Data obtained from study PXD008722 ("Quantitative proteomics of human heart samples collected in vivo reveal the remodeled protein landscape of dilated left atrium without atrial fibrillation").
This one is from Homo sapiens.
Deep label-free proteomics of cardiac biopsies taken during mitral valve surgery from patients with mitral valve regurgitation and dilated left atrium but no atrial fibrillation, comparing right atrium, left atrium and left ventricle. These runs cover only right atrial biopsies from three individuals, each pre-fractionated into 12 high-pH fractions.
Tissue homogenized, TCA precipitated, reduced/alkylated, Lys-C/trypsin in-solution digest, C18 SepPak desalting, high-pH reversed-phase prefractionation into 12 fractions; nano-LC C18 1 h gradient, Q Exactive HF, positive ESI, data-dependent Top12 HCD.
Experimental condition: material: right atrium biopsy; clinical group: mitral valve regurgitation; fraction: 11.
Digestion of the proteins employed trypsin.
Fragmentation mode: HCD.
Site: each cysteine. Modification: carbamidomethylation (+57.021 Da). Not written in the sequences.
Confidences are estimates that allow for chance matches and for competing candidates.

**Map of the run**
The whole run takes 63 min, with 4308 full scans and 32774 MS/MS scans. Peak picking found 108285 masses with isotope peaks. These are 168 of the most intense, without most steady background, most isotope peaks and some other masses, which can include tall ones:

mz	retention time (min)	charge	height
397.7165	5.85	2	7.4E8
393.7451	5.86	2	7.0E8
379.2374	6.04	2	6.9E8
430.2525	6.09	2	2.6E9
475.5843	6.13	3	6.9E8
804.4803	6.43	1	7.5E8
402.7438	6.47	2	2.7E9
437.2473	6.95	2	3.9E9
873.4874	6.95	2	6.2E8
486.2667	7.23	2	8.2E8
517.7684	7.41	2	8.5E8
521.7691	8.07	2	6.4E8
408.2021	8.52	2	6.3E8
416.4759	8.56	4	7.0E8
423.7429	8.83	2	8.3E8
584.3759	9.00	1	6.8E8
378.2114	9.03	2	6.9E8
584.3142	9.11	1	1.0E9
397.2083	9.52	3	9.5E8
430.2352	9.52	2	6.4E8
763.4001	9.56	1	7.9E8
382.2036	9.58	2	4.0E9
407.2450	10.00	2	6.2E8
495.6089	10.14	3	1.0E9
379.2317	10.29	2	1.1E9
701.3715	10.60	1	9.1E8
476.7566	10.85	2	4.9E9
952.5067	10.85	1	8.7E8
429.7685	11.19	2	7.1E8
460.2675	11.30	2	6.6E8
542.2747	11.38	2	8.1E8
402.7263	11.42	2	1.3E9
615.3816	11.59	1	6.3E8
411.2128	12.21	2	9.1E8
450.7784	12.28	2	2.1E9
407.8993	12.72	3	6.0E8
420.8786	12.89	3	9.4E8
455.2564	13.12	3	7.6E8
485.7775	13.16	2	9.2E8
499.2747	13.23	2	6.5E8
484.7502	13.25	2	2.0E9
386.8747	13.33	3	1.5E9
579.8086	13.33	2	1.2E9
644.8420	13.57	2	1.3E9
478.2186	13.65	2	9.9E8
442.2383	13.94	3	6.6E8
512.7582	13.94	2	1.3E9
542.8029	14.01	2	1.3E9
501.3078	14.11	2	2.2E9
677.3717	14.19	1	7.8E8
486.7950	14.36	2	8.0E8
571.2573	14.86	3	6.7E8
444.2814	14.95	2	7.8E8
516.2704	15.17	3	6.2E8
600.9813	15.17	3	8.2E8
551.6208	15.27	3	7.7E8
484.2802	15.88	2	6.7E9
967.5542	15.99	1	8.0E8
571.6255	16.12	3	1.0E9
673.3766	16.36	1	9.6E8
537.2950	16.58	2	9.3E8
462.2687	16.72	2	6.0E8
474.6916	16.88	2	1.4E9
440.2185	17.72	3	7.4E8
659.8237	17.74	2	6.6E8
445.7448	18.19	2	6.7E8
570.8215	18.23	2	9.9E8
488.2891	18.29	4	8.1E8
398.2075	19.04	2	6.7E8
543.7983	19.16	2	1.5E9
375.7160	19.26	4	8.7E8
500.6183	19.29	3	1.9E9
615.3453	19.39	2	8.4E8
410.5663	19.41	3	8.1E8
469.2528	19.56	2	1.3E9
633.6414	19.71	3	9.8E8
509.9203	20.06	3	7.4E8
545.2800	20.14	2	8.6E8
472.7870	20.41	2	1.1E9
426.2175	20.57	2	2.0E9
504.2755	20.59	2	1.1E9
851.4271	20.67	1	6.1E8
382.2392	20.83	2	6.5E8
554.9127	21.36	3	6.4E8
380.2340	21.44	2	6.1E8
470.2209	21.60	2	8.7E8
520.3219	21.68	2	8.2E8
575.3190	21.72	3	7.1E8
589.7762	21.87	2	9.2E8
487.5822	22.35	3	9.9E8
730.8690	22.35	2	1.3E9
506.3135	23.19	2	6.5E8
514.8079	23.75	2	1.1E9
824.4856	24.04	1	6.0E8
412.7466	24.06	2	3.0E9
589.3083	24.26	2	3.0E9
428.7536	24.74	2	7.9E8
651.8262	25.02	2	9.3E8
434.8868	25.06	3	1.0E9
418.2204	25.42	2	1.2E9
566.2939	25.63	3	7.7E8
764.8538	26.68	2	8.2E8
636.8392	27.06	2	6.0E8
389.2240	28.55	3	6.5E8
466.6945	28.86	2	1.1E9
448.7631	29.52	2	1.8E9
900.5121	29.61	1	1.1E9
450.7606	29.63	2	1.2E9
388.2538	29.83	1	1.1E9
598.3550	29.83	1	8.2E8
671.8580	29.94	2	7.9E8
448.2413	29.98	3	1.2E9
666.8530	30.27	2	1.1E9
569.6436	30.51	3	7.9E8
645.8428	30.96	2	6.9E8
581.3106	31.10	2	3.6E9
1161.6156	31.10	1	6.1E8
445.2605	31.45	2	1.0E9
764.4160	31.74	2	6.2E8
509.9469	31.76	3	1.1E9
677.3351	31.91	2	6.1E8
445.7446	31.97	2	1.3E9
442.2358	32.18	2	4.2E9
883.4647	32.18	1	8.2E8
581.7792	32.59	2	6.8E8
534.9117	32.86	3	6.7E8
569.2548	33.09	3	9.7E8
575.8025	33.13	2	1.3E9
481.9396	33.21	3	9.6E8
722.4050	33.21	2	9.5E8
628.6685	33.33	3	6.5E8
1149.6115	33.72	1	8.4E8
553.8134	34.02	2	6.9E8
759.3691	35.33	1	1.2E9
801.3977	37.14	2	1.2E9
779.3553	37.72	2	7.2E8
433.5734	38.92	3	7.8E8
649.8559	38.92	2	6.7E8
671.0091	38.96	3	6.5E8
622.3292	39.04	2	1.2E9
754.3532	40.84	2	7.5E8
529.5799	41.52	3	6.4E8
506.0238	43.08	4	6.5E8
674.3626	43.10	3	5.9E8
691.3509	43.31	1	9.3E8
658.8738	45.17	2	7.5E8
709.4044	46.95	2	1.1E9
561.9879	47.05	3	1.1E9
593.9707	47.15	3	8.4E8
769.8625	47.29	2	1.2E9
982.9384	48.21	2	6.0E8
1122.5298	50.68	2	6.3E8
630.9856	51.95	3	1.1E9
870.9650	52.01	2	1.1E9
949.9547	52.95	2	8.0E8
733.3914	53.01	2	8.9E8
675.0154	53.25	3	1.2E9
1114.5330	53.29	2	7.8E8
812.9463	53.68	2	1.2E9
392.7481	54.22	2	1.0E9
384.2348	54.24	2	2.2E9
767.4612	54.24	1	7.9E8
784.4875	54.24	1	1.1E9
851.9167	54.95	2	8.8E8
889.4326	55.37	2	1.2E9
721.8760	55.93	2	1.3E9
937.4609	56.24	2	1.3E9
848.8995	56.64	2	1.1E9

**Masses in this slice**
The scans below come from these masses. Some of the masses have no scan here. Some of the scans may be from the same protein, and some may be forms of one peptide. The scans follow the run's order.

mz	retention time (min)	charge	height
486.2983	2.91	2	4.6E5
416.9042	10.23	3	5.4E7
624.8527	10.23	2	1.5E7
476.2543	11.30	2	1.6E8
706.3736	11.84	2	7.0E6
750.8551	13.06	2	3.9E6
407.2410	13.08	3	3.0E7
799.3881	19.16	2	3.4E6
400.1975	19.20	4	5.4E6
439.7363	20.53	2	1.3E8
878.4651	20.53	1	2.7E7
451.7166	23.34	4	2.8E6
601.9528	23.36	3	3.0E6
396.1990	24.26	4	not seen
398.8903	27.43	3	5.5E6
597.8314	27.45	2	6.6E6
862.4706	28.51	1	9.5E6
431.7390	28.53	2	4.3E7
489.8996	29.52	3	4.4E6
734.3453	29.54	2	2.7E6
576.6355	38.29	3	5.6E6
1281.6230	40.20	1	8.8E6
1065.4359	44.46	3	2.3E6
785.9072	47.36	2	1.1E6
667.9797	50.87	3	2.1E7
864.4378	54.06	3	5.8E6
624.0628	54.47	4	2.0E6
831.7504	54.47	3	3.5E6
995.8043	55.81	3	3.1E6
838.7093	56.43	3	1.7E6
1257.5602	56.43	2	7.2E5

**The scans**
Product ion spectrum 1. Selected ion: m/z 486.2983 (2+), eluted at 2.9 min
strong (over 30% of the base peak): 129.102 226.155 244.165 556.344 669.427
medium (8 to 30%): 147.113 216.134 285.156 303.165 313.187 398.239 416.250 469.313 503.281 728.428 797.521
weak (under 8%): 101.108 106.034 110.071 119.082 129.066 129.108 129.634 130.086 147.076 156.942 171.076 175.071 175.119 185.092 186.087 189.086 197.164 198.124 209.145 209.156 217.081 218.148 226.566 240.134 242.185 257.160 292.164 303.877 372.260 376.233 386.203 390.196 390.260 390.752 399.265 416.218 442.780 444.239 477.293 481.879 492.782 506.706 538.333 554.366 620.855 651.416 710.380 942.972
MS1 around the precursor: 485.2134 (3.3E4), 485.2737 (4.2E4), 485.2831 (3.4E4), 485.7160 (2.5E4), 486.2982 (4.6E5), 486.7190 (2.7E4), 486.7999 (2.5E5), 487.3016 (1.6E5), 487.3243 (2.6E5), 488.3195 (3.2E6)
Ion assignments: 101.108 is imm(K), 129.102 is y1-H2O, 130.086 is y1-NH3, 147.076 is a2, 147.113 is y1, 175.071 is b2, 185.092 is int(SP), 198.124 is int(SK-H2O), 216.134 is int(SK), 226.155 is y2-H2O, 242.185 is int(KL), 244.165 is y2, 285.156 is b3-H2O, 303.165 is b3, 313.187 is int(SPK), 372.260 is y3, 390.260 is y7-H2O 2+, 390.752 is y7-NH3 2+, 398.239 is b4-H2O, 399.265 is y7 2+, 416.250 is b4, 442.780 is y8 2+, 469.313 is y4, 477.293 is parent-H2O 2+, 503.281 is b5, 538.333 is y5-H2O, 556.344 is y5, 651.416 is y6-H2O, 669.427 is y6, 728.428 is b7, 797.521 is y7
Putative peptide: SSKLSPKPK, 99%
Protein: Myomesin-1 (MYOM1, P52179)

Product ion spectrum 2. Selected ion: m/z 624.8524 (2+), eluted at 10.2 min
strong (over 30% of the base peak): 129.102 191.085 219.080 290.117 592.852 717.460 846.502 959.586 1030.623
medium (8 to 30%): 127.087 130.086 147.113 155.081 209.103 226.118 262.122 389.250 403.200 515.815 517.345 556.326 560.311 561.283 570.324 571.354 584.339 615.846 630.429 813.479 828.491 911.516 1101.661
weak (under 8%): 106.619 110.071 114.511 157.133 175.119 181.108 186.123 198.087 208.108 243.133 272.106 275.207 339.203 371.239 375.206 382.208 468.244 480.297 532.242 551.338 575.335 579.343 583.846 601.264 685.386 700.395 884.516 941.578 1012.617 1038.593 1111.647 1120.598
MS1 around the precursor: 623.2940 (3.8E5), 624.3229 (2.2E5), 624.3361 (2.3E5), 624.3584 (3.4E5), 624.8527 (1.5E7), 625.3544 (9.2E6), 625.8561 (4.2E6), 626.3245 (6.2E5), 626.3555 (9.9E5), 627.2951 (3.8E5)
Ion assignments: 129.102 is y1-H2O, 130.086 is y1-NH3, 147.113 is y1, 155.081 is b2-CH4SO, 186.123 is int(KG), 191.085 is a2, 219.080 is b2, 226.118 is b3-CH4SO, 243.133 is int(LE), 262.122 is a3, 272.106 is b3-H2O, 275.207 is y2, 290.117 is b3, 339.203 is b4-CH4SO, 371.239 is y4-H2O, 375.206 is a4, 389.250 is y4, 403.200 is b4, 468.244 is b5-CH4SO, 480.297 is y9 2+, 515.815 is y10 2+, 517.345 is y5, 532.242 is b5, 551.338 is y11 2+, 592.852 is parent-CH4SO 2+, 601.264 is b6-H2O, 615.846 is parent-H2O 2+, 630.429 is y6, 717.460 is y7, 828.491 is y8-H2O, 846.502 is y8, 941.578 is y9-H2O, 959.586 is y9, 1012.617 is y10-H2O, 1030.623 is y10, 1038.593 is b11-CH4SO, 1101.661 is y11
Putative peptide: M(ox)AALESLKGGKK, 99%
Protein: Myomesin-1 (MYOM1, P52179)

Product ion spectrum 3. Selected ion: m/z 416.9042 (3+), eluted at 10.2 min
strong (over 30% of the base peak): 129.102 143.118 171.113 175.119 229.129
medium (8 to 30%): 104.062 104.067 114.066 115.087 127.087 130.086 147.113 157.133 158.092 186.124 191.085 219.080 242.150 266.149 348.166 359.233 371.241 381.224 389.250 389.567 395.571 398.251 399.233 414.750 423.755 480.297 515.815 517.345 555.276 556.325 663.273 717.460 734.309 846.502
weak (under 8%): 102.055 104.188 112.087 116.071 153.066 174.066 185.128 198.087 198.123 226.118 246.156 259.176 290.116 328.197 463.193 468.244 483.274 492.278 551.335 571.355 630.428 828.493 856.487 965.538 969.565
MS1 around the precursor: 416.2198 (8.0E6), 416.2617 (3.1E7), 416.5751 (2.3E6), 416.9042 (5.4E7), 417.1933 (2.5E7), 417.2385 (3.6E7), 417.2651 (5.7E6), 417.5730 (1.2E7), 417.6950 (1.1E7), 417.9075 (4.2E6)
The same neutral mass as scan 2, at another charge and at about the same time. The peaks in common include scan 2's y4, y5, y6, y7, y8, y9 2+, y10 2+ and y11 2+.
Ion assignments: 102.055 is imm(E), 129.102 is y1-H2O, 130.086 is y1-NH3, 147.113 is y1, 191.085 is a2, 219.080 is b2, 226.118 is b3-CH4SO, 259.176 is y5 2+, 290.116 is b3, 359.233 is y7 2+, 371.241 is y4-H2O, 389.250 is y4, 395.571 is parent-CH4SO 3+, 414.750 is y8-H2O 2+, 423.755 is y8 2+, 468.244 is b5-CH4SO, 480.297 is y9 2+, 515.815 is y10 2+, 517.345 is y5, 551.335 is y11 2+, 555.276 is b6-CH4SO, 630.428 is y6, 717.460 is y7, 828.493 is y8-H2O, 846.502 is y8
Putative peptide: M(ox)AALESLKGGKK, 99%
Protein: Myomesin-1 (MYOM1, P52179)

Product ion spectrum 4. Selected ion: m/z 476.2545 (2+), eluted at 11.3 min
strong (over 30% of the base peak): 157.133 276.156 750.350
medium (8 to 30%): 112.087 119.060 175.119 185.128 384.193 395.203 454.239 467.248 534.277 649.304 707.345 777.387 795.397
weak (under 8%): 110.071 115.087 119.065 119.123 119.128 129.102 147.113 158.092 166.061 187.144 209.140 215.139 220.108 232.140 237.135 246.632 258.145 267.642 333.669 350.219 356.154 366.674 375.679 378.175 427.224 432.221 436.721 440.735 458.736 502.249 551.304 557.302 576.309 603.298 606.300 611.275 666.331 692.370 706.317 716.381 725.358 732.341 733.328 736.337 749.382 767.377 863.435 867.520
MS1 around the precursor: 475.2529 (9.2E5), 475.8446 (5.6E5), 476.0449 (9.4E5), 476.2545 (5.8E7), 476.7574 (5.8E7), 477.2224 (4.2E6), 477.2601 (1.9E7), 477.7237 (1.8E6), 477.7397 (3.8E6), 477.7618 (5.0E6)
Ion assignments: 112.087 is imm(R-NH3), 157.133 is a2, 158.092 is y1-NH3, 175.119 is y1, 185.128 is b2, 187.144 is int(IT-CO), 215.139 is int(IT), 232.140 is y2, 267.642 is y4-NH3 2+, 276.156 is y4 2+, 333.669 is y5 2+, 375.679 is y6-NH3 2+, 378.175 is y3-NH3, 384.193 is y6 2+, 395.203 is y3, 432.221 is y7-NH3 2+, 440.735 is y7 2+, 467.248 is parent-H2O 2+, 534.277 is y4-NH3, 551.304 is y4, 557.302 is b5, 649.304 is y5-NH3, 666.331 is y5, 750.350 is y6-NH3, 767.377 is y6, 777.387 is b7, 863.435 is y7-NH3
Putative peptide: AITDRYGR, 99%
Protein: NAD-dependent malic enzyme, mitochondrial (ME2, P23368)
Another precursor seems to contribute: VHLTPEEK/2 at m/z 476.76, with 147.113 is y1, 237.135 is b2, 350.219 is b3, 502.249 is y4, 603.298 is y5, 716.381 is y6

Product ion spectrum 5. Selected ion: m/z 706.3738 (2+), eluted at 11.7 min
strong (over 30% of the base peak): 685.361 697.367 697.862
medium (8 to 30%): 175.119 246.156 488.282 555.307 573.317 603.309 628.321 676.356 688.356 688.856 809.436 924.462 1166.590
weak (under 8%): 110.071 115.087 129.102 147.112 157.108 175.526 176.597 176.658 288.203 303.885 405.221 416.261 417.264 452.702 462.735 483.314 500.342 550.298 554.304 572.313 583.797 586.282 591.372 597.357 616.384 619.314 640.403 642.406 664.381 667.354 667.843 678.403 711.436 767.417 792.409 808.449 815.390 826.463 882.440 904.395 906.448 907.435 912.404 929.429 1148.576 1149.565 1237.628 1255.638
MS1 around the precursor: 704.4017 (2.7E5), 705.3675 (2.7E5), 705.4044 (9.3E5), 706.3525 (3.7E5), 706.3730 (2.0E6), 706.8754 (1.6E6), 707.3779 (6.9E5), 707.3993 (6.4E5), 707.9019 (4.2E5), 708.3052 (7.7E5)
Ion assignments: 157.108 is y1-H2O, 175.119 is y1, 246.156 is y2, 405.221 is b7 2+, 462.735 is b8 2+, 483.314 is b4, 488.282 is y4, 583.797 is b10 2+, 586.282 is y5-NH3, 597.357 is b5, 603.309 is y5, 619.314 is b11 2+, 628.321 is y11 2+, 697.367 is parent-H2O 2+, 697.862 is parent-NH3 2+, 792.409 is b7-NH3, 809.436 is b7, 815.390 is y7, 906.448 is b8-H2O, 907.435 is b8-NH3, 912.404 is y8-NH3, 924.462 is b8, 929.429 is y8, 1148.576 is b10-H2O, 1149.565 is b10-NH3, 1166.590 is b10, 1237.628 is b11, 1255.638 is y11
Putative peptide: RAVRNPDDLEAR, 99%
Protein: Hydroxyacid-oxoacid transhydrogenase, mitochondrial (ADHFE1, Q8IWW8)

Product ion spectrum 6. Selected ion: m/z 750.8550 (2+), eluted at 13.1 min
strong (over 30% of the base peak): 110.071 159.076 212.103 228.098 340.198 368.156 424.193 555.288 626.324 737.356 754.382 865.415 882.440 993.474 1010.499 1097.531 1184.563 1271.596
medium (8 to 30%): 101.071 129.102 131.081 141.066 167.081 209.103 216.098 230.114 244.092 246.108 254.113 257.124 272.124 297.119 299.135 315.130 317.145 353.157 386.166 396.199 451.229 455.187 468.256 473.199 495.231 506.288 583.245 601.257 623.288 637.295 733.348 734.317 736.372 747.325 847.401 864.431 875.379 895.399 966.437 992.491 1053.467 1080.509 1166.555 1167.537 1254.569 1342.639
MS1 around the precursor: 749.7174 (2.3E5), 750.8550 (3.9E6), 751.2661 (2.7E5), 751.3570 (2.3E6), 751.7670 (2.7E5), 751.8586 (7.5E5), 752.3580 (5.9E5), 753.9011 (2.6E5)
Ion assignments: 101.071 is imm(Q), 110.071 is imm(H), 131.081 is a2, 141.066 is b2-H2O, 159.076 is b2, 209.103 is int(HA), 212.103 is b3-H2O, 216.098 is int(SQ), 228.098 is int(SAS-H2O), 230.114 is b3, 246.108 is int(SAS), 257.124 is int(QQ), 299.135 is b4-H2O, 317.145 is b4, 340.198 is y3, 353.157 is int(SQH), 386.166 is b5-H2O, 424.193 is int(ASQH), 451.229 is y4-NH3, 468.256 is y4, 473.199 is b6-H2O, 555.288 is y5, 601.257 is b7-H2O, 626.324 is y6, 736.372 is y7-H2O, 737.356 is y7-NH3, 747.325 is b8, 754.382 is y7, 864.431 is y8-H2O, 865.415 is y8-NH3, 875.379 is b9, 882.440 is y8, 992.491 is y9-H2O, 993.474 is y9-NH3, 1010.499 is y9, 1080.509 is y10-NH3, 1097.531 is y10, 1166.555 is y11-H2O, 1167.537 is y11-NH3, 1184.563 is y11, 1254.569 is y12-NH3, 1271.596 is y12, 1342.639 is y13
Putative peptide: ASASSSQQQASQHAL, 99%
Protein: Myomesin-1 (MYOM1, P52179)

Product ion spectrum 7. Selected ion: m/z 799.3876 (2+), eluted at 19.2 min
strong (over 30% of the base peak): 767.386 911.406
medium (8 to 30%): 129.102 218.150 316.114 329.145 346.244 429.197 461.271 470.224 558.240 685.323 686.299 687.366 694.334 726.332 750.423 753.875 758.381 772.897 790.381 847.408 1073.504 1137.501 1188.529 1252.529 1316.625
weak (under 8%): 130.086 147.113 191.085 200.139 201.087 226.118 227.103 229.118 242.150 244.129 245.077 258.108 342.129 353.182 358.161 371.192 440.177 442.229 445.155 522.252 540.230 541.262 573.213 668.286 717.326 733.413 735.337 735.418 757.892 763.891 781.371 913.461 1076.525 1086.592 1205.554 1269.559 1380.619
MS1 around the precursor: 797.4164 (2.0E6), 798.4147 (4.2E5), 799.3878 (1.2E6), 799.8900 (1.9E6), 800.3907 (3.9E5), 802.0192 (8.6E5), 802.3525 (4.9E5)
Ion assignments: 129.102 is y1-H2O, 130.086 is y1-NH3, 147.113 is y1, 191.085 is a2, 200.139 is y2-H2O, 218.150 is y2, 342.129 is int(PED), 346.244 is y3, 461.271 is y4, 470.224 is int(PEDK), 522.252 is b4, 541.262 is int(PEDKA), 668.286 is b5-NH3, 687.366 is y6, 717.326 is b12-H2O 2+, 726.332 is b12 2+, 767.386 is parent-CH4SO 2+, 790.381 is parent-H2O 2+, 847.408 is b7-CH4SO, 911.406 is b7, 913.461 is y8, 1073.504 is b9-CH4SO, 1076.525 is y9, 1137.501 is b9, 1188.529 is b10-CH4SO, 1252.529 is b10, 1316.625 is b11-CH4SO, 1380.619 is b11
Putative peptide: M(ox)AFRYPEPEDKAK, 99%
Protein: NAD-dependent malic enzyme, mitochondrial (ME2, P23368)

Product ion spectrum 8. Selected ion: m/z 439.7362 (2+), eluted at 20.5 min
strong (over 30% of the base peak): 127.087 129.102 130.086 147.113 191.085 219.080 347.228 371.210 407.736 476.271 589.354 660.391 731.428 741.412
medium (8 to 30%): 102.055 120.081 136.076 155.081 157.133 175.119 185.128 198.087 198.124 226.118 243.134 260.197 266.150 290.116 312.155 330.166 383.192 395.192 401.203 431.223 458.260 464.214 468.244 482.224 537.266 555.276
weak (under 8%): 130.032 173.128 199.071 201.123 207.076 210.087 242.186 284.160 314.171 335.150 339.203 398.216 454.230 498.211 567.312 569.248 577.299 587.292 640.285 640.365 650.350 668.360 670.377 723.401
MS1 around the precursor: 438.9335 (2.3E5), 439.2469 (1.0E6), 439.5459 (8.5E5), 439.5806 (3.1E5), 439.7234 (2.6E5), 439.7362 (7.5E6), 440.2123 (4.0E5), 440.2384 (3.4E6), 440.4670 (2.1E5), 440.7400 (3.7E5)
Against scan 2, the neutral mass is about 370.23 Da lighter. The peaks in common include scan 2's b2, b3 and y1. Shifted by that mass: scan 2's y6 to 260.197 (y2 here), y7 to 347.228 (y3 here), y8 to 476.271 (y4 here), y9 to 589.354 (y5 here), y10 to 660.391 (y6 here).
Ion assignments: 102.055 is imm(E), 129.102 is y1-H2O, 130.086 is y1-NH3, 147.113 is y1, 155.081 is b2-CH4SO, 157.133 is int(AL-CO), 173.128 is int(SL-CO), 185.128 is int(AL), 191.085 is a2, 201.123 is int(SL), 219.080 is b2, 226.118 is b3-CH4SO, 242.186 is y2-H2O, 243.134 is int(LE), 260.197 is y2, 290.116 is b3, 312.155 is int(LES-H2O), 314.171 is int(ALE), 330.166 is int(LES), 339.203 is b4-CH4SO, 347.228 is y3, 401.203 is int(ALES), 407.736 is parent-CH4SO 2+, 431.223 is parent-NH3 2+, 458.260 is y4-H2O, 468.244 is b5-CH4SO, 476.271 is y4, 555.276 is b6-CH4SO, 589.354 is y5, 660.391 is y6, 668.360 is b7-CH4SO, 731.428 is y7
Putative peptide: M(ox)AALESLK, 99%
Protein: Myomesin-1 (MYOM1, P52179)

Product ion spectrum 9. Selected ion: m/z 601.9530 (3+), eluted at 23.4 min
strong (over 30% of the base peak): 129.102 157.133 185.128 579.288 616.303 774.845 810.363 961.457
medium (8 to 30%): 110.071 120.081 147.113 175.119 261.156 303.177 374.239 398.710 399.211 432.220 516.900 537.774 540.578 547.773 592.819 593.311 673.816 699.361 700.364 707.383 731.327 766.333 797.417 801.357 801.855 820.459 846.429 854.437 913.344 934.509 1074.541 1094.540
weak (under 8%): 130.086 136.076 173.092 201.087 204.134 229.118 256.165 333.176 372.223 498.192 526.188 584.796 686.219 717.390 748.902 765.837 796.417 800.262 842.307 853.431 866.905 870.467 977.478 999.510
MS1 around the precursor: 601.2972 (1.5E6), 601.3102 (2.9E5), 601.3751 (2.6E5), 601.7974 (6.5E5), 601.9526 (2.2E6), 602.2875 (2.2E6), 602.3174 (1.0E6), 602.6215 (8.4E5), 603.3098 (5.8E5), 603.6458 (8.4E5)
Ion assignments: 110.071 is imm(H), 120.081 is imm(F), 157.133 is a2, 173.092 is int(EA-CO), 175.119 is y1, 185.128 is b2, 201.087 is int(EA), 256.165 is b3, 303.177 is y3, 432.220 is y4, 516.900 is y13 3+, 540.578 is y14 3+, 547.773 is y9 2+, 579.288 is y5, 616.303 is y10 2+, 673.816 is y11 2+, 707.383 is y6, 731.327 is y12 2+, 765.837 is y13-H2O 2+, 766.333 is y13-NH3 2+, 774.845 is y13 2+, 801.357 is y14-H2O 2+, 801.855 is y14-NH3 2+, 810.363 is y14 2+, 820.459 is y7, 866.905 is y15 2+, 934.509 is y8, 1094.540 is y9
Putative peptide: ALASDDHCNLKFEAGR, 99%
Protein: Myomesin-1 (MYOM1, P52179)

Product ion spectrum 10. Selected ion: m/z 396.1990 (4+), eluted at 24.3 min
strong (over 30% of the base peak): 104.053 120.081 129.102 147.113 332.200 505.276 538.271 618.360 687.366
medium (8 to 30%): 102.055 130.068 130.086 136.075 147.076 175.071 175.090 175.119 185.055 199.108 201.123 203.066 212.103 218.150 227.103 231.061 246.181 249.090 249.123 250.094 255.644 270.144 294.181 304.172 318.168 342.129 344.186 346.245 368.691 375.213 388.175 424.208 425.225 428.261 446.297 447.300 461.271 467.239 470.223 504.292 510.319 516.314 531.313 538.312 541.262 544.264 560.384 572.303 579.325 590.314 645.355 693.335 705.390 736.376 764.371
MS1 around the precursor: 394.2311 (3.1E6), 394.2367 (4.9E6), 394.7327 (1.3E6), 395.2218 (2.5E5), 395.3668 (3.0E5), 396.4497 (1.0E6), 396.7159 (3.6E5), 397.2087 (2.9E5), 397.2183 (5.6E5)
Relative to scan 7, the neutral mass is about 15.99 Da lighter. The peaks in common include that scan's y1, y2, y3, y4 and y6.
Ion assignments: 102.055 is imm(E), 104.053 is imm(M), 120.081 is imm(F), 129.102 is y1-H2O, 130.086 is y1-NH3, 136.075 is imm(Y), 147.113 is y1, 175.090 is a2, 201.123 is y2-NH3, 218.150 is y2, 342.129 is int(PED), 344.186 is y6 2+, 346.245 is y3, 375.213 is int(AFR), 461.271 is y4, 467.239 is int(FRY), 470.223 is int(PEDK), 541.262 is int(PEDKA), 572.303 is y5-H2O, 590.314 is y5, 687.366 is y6
Putative peptide: MAFRYPEPEDKAK, 99%
Protein: NAD-dependent malic enzyme, mitochondrial (ME2, P23368)

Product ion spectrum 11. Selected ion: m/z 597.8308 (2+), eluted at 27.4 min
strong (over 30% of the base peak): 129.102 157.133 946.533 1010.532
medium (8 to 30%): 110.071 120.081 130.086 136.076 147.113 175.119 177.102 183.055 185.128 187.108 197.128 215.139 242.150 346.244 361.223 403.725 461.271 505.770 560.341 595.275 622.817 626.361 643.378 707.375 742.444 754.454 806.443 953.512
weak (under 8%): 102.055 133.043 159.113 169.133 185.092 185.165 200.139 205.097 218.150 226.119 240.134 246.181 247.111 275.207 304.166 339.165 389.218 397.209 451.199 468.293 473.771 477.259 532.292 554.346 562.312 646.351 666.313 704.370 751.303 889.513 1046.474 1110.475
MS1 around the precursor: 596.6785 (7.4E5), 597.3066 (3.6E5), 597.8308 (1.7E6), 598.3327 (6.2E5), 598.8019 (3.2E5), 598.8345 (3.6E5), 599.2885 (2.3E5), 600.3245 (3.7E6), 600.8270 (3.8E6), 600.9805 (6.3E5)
Ion assignments: 120.081 is imm(F), 129.102 is y1-H2O, 130.086 is y1-NH3, 147.113 is y1, 157.133 is a2, 177.102 is int(GF-CO), 185.128 is b2, 200.139 is int(AK), 205.097 is int(GF), 242.150 is b3, 247.111 is int(VM(ox)), 275.207 is y2, 304.166 is int(GFV), 346.244 is y3, 361.223 is a4, 389.218 is b4, 403.725 is y7 2+, 451.199 is int(GFVM(ox)), 461.271 is y4, 473.771 is y9-CH4SO 2+, 477.259 is y8 2+, 505.770 is y9 2+, 560.341 is y5, 562.312 is y10 2+, 643.378 is y6-CH4SO, 707.375 is y6, 742.444 is y7-CH4SO, 806.443 is y7, 889.513 is y8-CH4SO, 946.533 is y9-CH4SO, 953.512 is y8, 1010.532 is y9
Putative peptide: AIGFVM(ox)VDAKK, 99%
Protein: Calsequestrin-2 (CASQ2, O14958)

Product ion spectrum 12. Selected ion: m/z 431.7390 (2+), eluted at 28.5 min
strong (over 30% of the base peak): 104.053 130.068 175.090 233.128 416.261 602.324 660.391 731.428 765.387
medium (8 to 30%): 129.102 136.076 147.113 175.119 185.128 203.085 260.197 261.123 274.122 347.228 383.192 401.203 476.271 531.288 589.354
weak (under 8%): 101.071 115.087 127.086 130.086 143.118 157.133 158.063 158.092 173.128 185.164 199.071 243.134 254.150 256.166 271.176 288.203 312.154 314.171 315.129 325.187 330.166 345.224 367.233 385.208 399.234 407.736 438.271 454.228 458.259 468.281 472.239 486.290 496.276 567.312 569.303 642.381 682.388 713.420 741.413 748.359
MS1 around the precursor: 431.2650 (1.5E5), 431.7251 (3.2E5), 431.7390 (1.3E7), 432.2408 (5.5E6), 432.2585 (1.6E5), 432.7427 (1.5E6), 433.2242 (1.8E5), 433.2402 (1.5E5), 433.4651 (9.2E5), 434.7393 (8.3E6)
Against scan 8, this peptide measures about 15.99 Da lighter. The peaks in common include that scan's y1, y2, y3, y4, y5, y6 and y7. Shifted by that mass: that scan's b2 to 203.085, b3 to 274.122.
Ion assignments: 104.053 is imm(M), 129.102 is y1-H2O, 130.086 is y1-NH3, 147.113 is y1, 157.133 is int(AL-CO), 175.090 is a2, 185.128 is int(AL), 203.085 is b2, 243.134 is int(LE), 256.166 is int(AAL), 260.197 is y2, 274.122 is b3, 312.154 is int(LES-H2O), 314.171 is int(ALE), 330.166 is int(LES), 347.228 is y3, 385.208 is int(AALE), 401.203 is int(ALES), 458.259 is y4-H2O, 476.271 is y4, 589.354 is y5, 642.381 is y6-H2O, 660.391 is y6, 713.420 is y7-H2O, 731.428 is y7
Putative peptide: MAALESLK, 99%
Protein: Myomesin-1 (MYOM1, P52179)

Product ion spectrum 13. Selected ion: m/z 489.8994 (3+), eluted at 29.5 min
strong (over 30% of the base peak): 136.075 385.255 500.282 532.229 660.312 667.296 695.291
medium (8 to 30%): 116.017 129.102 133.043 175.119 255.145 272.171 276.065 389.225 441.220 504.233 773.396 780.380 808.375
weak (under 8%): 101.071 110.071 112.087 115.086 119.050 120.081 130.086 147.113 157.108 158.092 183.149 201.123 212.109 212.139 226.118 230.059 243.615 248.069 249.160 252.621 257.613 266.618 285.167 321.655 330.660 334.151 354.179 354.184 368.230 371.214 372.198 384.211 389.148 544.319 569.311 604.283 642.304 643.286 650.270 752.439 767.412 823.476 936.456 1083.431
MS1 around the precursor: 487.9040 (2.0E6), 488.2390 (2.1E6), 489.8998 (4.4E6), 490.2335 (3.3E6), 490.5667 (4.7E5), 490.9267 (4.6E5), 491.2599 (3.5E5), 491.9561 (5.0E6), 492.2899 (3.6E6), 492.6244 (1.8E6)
Ion assignments: 101.071 is imm(Q), 112.087 is imm(R-NH3), 133.043 is imm(C(cam)), 136.075 is imm(Y), 157.108 is y1-H2O, 158.092 is y1-NH3, 175.119 is y1, 230.059 is int(SC-H2O), 248.069 is int(SC), 255.145 is y2-NH3, 257.613 is b4-H2O 2+, 266.618 is b4 2+, 272.171 is y2, 276.065 is int(CD), 285.167 is b2, 321.655 is y5-H2O 2+, 330.660 is y5 2+, 354.184 is b3-H2O, 368.230 is y3-NH3, 372.198 is b3, 385.255 is y3, 389.148 is int(LCD), 500.282 is y4, 504.233 is a4, 532.229 is b4, 642.304 is y5-H2O, 643.286 is y5-NH3, 660.312 is y5, 667.296 is a5, 695.291 is b5, 773.396 is y6, 780.380 is a6, 808.375 is b6, 936.456 is y7, 1083.431 is b8
Putative peptide: RQSCYLCDLPR, 99%
Protein: Probable E3 ubiquitin-protein ligase IRF2BPL (IRF2BPL, Q9H1B7) (or a close relative)

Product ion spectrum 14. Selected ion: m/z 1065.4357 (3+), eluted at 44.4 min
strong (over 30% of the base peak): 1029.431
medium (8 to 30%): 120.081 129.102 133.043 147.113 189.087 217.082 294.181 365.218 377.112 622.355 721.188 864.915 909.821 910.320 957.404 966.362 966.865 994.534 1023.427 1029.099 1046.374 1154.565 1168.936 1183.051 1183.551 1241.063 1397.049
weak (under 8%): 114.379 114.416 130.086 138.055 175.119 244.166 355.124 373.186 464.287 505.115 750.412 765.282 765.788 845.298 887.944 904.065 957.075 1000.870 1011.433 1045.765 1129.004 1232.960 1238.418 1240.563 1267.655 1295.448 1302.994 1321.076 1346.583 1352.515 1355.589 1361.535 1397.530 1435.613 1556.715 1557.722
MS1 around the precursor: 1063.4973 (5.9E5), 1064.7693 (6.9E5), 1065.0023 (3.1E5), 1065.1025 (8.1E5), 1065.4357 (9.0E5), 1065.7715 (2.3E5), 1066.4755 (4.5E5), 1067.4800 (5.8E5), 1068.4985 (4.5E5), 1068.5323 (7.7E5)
Ion assignments: no ion series assigned
Putative peptide: unassigned

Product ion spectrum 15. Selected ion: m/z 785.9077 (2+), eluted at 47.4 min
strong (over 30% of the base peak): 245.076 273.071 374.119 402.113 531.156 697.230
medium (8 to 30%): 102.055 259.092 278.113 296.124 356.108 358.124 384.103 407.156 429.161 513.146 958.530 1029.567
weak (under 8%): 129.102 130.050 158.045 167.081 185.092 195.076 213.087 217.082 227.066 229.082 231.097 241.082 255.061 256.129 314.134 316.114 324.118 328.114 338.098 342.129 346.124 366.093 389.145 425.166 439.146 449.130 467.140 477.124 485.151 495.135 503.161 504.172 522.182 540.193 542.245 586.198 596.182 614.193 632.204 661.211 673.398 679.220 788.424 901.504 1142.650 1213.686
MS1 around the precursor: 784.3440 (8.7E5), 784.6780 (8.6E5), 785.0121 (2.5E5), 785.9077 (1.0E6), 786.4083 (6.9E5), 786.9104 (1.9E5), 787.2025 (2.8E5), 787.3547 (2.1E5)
Ion assignments: 102.055 is imm(E), 129.102 is y1-H2O, 229.082 is b2, 358.124 is b3, 429.161 is b4, 542.245 is b5, 673.398 is y6, 788.424 is y7, 901.504 is y8, 958.530 is y9, 1029.567 is y10, 1142.650 is y11, 1213.686 is y12
Putative peptide: (ac)-ADEALAGLDEGALRK, 90%
Protein: Smoothelin (SMTN, P53814)

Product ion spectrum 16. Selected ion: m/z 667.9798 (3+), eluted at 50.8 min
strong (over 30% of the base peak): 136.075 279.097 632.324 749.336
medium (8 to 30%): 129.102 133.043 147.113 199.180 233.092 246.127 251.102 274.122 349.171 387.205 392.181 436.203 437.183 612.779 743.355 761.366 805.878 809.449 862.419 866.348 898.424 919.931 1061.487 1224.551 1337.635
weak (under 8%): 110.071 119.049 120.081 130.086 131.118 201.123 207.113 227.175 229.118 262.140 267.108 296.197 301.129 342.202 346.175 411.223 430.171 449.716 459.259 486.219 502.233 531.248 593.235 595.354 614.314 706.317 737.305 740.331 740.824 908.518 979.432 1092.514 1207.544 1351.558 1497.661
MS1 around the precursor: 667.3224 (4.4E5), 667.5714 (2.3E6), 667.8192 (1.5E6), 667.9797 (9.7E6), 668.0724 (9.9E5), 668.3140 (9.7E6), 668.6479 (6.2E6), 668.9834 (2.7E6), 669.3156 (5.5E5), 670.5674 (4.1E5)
Ion assignments: 110.071 is imm(H), 129.102 is y1-H2O, 130.086 is y1-NH3, 133.043 is imm(C(cam)), 136.075 is imm(Y), 147.113 is y1, 199.180 is int(LL-CO), 201.123 is int(DL-CO), 227.175 is int(LL), 229.118 is int(DL), 246.127 is int(LC-CO), 251.102 is a2, 262.140 is y2, 267.108 is int(HE), 274.122 is int(LC), 279.097 is b2, 301.129 is int(YH), 342.202 is int(DLL), 349.171 is y3, 387.205 is int(LLC), 392.181 is b3, 430.171 is int(YHE), 436.203 is y4, 437.183 is int(CLY), 449.716 is y8 2+, 486.219 is int(PVSSD), 502.233 is int(DLLC), 531.248 is y9 2+, 593.235 is int(YYHE), 612.779 is y10 2+, 614.314 is y6-H2O, 632.324 is y6, 740.331 is y12-H2O 2+, 740.824 is y12-NH3 2+, 743.355 is y7-H2O, 749.336 is y12 2+, 761.366 is y7, 805.878 is y13 2+, 862.419 is y14 2+, 898.424 is y8, 919.931 is y15 2+, 1061.487 is y9, 1224.551 is y10, 1337.635 is y11, 1497.661 is y12
Putative peptide: YDLLCLYYHEPVSSDK, 99%
Protein: Calsequestrin-2 (CASQ2, O14958)

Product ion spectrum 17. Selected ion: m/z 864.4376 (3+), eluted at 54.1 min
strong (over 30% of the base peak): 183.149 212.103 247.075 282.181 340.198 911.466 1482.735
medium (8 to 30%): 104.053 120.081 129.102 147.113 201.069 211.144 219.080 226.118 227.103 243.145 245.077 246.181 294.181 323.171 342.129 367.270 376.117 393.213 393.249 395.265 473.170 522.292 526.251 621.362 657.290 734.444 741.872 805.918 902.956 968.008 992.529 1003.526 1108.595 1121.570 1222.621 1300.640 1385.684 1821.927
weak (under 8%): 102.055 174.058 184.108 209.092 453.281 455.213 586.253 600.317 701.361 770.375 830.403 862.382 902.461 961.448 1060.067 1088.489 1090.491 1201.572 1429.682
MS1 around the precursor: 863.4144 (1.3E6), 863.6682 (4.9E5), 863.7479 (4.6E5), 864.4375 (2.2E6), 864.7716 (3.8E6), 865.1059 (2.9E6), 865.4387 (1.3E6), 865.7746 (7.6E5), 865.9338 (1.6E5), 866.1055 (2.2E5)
Ion assignments: 102.055 is imm(E), 104.053 is imm(M), 120.081 is imm(F), 129.102 is y1-H2O, 147.113 is y1, 183.149 is int(PI-CO), 184.108 is int(PN-CO), 209.092 is int(EP-H2O), 211.144 is int(PI), 212.103 is int(PN), 219.080 is a2, 227.103 is int(EP), 243.145 is int(NK), 245.077 is int(DE), 246.181 is y2, 247.075 is b2, 282.181 is int(PIA), 340.198 is int(PNK), 342.129 is int(DEP), 376.117 is b3, 393.249 is y3, 395.265 is int(PIAI), 453.281 is int(IPNK), 455.213 is int(DEPI), 473.170 is b4, 522.292 is y4, 586.253 is b5, 600.317 is int(PNKPY), 621.362 is y5, 657.290 is b6, 701.361 is int(PNKPYT), 734.444 is y6, 741.872 is y12 2+, 770.375 is b7, 805.918 is y13 2+, 902.461 is y15-H2O 2+, 902.956 is y15-NH3 2+, 911.466 is y15 2+, 968.008 is y16 2+, 992.529 is y8, 1003.526 is y17 2+, 1060.067 is y18 2+, 1108.595 is y19 2+, 1121.570 is y9, 1222.621 is y10, 1385.684 is y11, 1482.735 is y12, 1821.927 is y15
Putative peptide: MDEPIAIPNKPYTEEELVEFVK, 99%
Protein: Calsequestrin-2 (CASQ2, O14958)

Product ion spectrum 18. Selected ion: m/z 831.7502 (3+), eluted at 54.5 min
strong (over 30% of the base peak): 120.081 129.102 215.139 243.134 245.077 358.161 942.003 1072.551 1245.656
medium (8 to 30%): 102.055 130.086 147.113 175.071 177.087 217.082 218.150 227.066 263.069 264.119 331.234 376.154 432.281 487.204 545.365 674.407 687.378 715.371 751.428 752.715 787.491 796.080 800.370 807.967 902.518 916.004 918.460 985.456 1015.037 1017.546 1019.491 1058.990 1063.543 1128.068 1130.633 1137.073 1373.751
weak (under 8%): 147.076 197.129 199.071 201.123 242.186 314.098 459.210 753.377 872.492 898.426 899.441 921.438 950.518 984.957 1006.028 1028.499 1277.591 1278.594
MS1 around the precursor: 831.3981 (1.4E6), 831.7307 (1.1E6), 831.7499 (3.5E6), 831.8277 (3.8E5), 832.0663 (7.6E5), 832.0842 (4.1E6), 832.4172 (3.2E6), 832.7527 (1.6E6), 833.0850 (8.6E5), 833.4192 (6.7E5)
Ion assignments: 102.055 is imm(E), 129.102 is y1-H2O, 130.086 is y1-NH3, 147.113 is y1, 201.123 is y2-NH3, 215.139 is a2, 217.082 is int(ED-CO), 218.150 is y2, 227.066 is int(ED-H2O), 242.186 is int(LK), 243.134 is b2, 245.077 is int(ED), 331.234 is y3, 358.161 is b3, 432.281 is y4, 459.210 is a4, 487.204 is b4, 545.365 is y5, 674.407 is y6, 687.378 is y12 2+, 751.428 is y13 2+, 787.491 is y7, 807.967 is y14 2+, 872.492 is y15 2+, 902.518 is y8, 1017.546 is y9, 1130.633 is y10, 1245.656 is y11, 1373.751 is y12
Putative peptide: LEDECTELKKDIDDLELTLAK at M+2, 90%
Protein: Myosin-7B (MYH7B, A7E2Y1)

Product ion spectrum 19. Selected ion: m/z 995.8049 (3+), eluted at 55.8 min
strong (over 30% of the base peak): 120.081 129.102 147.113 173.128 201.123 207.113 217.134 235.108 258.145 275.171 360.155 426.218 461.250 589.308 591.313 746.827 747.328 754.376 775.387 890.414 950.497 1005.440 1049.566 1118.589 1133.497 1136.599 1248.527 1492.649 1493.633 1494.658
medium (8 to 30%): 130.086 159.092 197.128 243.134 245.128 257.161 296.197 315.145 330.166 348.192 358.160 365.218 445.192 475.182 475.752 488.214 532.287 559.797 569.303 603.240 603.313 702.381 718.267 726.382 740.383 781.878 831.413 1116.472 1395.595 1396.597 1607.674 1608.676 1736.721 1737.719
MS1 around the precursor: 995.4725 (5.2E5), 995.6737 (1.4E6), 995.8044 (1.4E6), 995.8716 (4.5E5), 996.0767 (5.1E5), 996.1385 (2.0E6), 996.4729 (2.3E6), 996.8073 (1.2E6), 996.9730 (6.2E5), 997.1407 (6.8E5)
Ion assignments: 120.081 is imm(F), 129.102 is y1-H2O, 130.086 is y1-NH3, 147.113 is y1, 159.092 is imm(W), 173.128 is int(SI-CO), 197.128 is int(PV), 201.123 is int(SI), 207.113 is a2, 217.134 is int(PF-CO), 235.108 is b2, 243.134 is int(IE), 245.128 is int(PF), 257.161 is y2-H2O, 258.145 is y2-NH3, 275.171 is y2, 296.197 is int(PVV), 315.145 is int(WQ), 330.166 is int(SIE), 348.192 is b3, 358.160 is int(IED), 360.155 is int(DPF), 426.218 is b7 2+, 445.192 is int(SIED), 461.250 is y3, 475.182 is int(DPFD), 475.752 is b8 2+, 488.214 is int(PFDQ), 532.287 is y4, 559.797 is b10-H2O 2+, 589.308 is y5, 591.313 is b5, 603.240 is int(PFDQD), 718.267 is int(PFDQDD), 726.382 is a6, 746.827 is y12 2+, 747.328 is y12 2+ M+1, 754.376 is b6, 775.387 is y6, 890.414 is y7, 950.497 is b8, 1005.440 is y8, 1049.566 is b9, 1116.472 is y9-NH3, 1118.589 is b10-H2O, 1133.497 is y9, 1136.599 is b10, 1248.527 is y10, 1395.595 is y11, 1396.597 is y11 M+1, 1492.649 is y12, 1607.674 is y13, 1608.676 is y13 M+1, 1736.721 is y14, 1737.719 is y14 M+1
Putative peptide: SFIKDYPVVSIEDPFDQDDWGAWQK, 99%
Protein: Alpha-enolase (ENO1, P06733)

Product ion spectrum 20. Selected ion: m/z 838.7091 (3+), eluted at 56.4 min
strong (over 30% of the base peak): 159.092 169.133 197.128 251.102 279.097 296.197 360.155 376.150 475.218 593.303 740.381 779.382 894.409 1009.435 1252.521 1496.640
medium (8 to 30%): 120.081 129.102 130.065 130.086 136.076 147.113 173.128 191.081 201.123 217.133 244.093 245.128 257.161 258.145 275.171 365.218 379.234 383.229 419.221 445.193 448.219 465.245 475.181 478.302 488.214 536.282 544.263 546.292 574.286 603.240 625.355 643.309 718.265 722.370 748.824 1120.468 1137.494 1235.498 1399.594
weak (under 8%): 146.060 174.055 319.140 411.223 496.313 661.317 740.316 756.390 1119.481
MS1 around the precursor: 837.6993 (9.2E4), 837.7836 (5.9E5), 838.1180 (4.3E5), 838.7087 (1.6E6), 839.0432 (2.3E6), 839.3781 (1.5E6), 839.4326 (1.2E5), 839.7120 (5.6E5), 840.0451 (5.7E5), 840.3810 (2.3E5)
Ion assignments: 120.081 is imm(F), 129.102 is y1-H2O, 130.086 is y1-NH3, 136.076 is imm(Y), 147.113 is y1, 159.092 is imm(W), 169.133 is int(PV-CO), 173.128 is int(SI-CO), 197.128 is int(PV), 201.123 is int(SI), 217.133 is int(PF-CO), 244.093 is int(DQ), 245.128 is int(PF), 251.102 is a2, 257.161 is y2-H2O, 258.145 is y2-NH3, 275.171 is y2, 279.097 is b2, 296.197 is int(PVV), 319.140 is int(W(kyn)Q), 360.155 is int(DPF), 376.150 is b3, 383.229 is int(PVVS), 445.193 is int(SIED), 448.219 is y3-NH3, 465.245 is y3, 475.181 is int(DPFD), 475.218 is b4, 488.214 is int(PFDQ), 496.313 is int(PVVSI), 536.282 is y4, 546.292 is a5, 574.286 is b5, 593.303 is y5, 603.240 is int(PFDQD), 625.355 is int(PVVSIE), 643.309 is b6-H2O, 661.317 is b6, 718.265 is int(PFDQDD), 740.316 is y12-NH3 2+, 748.824 is y12 2+, 756.390 is b7-H2O, 779.382 is y6, 894.409 is y7, 1009.435 is y8, 1119.481 is y9-H2O, 1120.468 is y9-NH3, 1137.494 is y9, 1235.498 is y10-NH3, 1252.521 is y10, 1399.594 is y11, 1496.640 is y12
Putative peptide: DYPVVSIEDPFDQDDWGAW(kyn)QK, 90%
Protein: Alpha-enolase (ENO1, P06733)

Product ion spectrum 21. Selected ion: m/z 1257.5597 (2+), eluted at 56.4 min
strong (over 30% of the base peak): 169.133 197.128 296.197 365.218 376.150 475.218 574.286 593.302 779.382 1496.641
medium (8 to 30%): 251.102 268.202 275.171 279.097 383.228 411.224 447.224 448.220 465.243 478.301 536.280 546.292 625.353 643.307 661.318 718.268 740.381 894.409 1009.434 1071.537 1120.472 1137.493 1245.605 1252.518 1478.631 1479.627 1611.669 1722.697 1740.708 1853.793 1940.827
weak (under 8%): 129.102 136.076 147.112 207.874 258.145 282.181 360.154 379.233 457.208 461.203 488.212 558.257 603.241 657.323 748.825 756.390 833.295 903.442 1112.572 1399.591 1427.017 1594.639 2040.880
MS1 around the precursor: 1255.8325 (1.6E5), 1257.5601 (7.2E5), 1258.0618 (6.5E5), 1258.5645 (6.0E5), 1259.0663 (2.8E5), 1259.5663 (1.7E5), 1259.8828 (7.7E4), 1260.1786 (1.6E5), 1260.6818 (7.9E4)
The same neutral mass as scan 20, at another charge and at about the same time. Shared peaks include scan 20's y6, y7, y8, y9, y10, y11, y12 and y12 2+.
Ion assignments: 129.102 is y1-H2O, 136.076 is imm(Y), 147.112 is y1, 169.133 is int(PV-CO), 197.128 is int(PV), 251.102 is a2, 258.145 is y2-NH3, 275.171 is y2, 279.097 is b2, 296.197 is int(PVV), 360.154 is int(DPF), 376.150 is b3, 383.228 is int(PVVS), 447.224 is a4, 448.220 is y3-NH3, 457.208 is b4-H2O, 465.243 is y3, 475.218 is b4, 488.212 is int(PFDQ), 536.280 is y4, 546.292 is a5, 574.286 is b5, 593.302 is y5, 603.241 is int(PFDQD), 625.353 is int(PVVSIE), 643.307 is b6-H2O, 661.318 is b6, 718.268 is int(PFDQDD), 748.825 is y12 2+, 756.390 is b7-H2O, 779.382 is y6, 894.409 is y7, 903.442 is b8, 1009.434 is y8, 1120.472 is y9-NH3, 1137.493 is y9, 1252.518 is y10, 1399.591 is y11, 1478.631 is y12-H2O, 1479.627 is y12-NH3, 1496.641 is y12, 1594.639 is y13-NH3, 1611.669 is y13, 1722.697 is y14-H2O, 1740.708 is y14, 1853.793 is y15, 1940.827 is y16
Putative peptide: DYPVVSIEDPFDQDDWGAW(kyn)QK, 90%
Protein: Alpha-enolase (ENO1, P06733)

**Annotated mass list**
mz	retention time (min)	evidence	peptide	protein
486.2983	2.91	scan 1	SSKLSPKPK	MYOM1
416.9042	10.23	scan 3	M(ox)AALESLKGGKK	MYOM1
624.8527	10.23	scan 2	M(ox)AALESLKGGKK	MYOM1
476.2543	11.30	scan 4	AITDRYGR	ME2
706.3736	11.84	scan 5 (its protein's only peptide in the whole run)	RAVRNPDDLEAR	ADHFE1 (rests on one peptide)
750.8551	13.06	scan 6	ASASSSQQQASQHAL	MYOM1
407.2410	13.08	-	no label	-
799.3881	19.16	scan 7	M(ox)AFRYPEPEDKAK	ME2
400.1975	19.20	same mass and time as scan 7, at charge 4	M(ox)AFRYPEPEDKAK	ME2
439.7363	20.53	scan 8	M(ox)AALESLK	MYOM1
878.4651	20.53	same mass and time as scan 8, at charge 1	M(ox)AALESLK	MYOM1
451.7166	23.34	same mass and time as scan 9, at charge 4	ALASDDHCNLKFEAGR	MYOM1
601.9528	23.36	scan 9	ALASDDHCNLKFEAGR	MYOM1
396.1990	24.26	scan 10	MAFRYPEPEDKAK	ME2
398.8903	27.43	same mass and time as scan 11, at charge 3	AIGFVM(ox)VDAKK	CASQ2
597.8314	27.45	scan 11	AIGFVM(ox)VDAKK	CASQ2
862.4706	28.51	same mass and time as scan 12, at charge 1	MAALESLK	MYOM1
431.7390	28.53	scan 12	MAALESLK	MYOM1
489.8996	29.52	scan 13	RQSCYLCDLPR	IRF2BPL (or a close relative)
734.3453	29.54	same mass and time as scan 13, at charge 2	RQSCYLCDLPR	IRF2BPL (or a close relative)
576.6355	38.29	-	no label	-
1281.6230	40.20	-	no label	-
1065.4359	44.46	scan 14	no label	-
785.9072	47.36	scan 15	(ac)-ADEALAGLDEGALRK	SMTN
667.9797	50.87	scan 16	YDLLCLYYHEPVSSDK	CASQ2
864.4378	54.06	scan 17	MDEPIAIPNKPYTEEELVEFVK	CASQ2
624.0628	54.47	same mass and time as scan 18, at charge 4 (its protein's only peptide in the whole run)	LEDECTELKKDIDDLELTLAK at M+2	MYH7B (rests on one peptide)
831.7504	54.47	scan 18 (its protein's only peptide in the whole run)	LEDECTELKKDIDDLELTLAK at M+2	MYH7B (rests on one peptide)
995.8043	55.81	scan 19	SFIKDYPVVSIEDPFDQDDWGAWQK	ENO1
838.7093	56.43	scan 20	DYPVVSIEDPFDQDDWGAW(kyn)QK	ENO1
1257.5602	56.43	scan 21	DYPVVSIEDPFDQDDWGAW(kyn)QK	ENO1

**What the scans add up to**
- Scans 1, 2, 3, 6, 8, 9 and 12: 5 peptides of Myomesin-1 (MYOM1, P52179). These scans cover residues 64-78, 109-117, 1612-1627 and 1672-1683 of its 1685 residues.
- Scans 4, 7 and 10: 2 peptides of NAD-dependent malic enzyme, mitochondrial (ME2, P23368). These scans cover residues 241-248 and 539-551 of its 584 residues.
- Scans 11, 16 and 17: 3 peptides of Calsequestrin-2 (CASQ2, O14958). These scans cover residues 49-64, 88-98 and 221-242 of its 399 residues.
- Scans 19, 20 and 21: 2 peptides of Alpha-enolase (ENO1, P06733). These scans cover residues 282-306 of its 434 residues.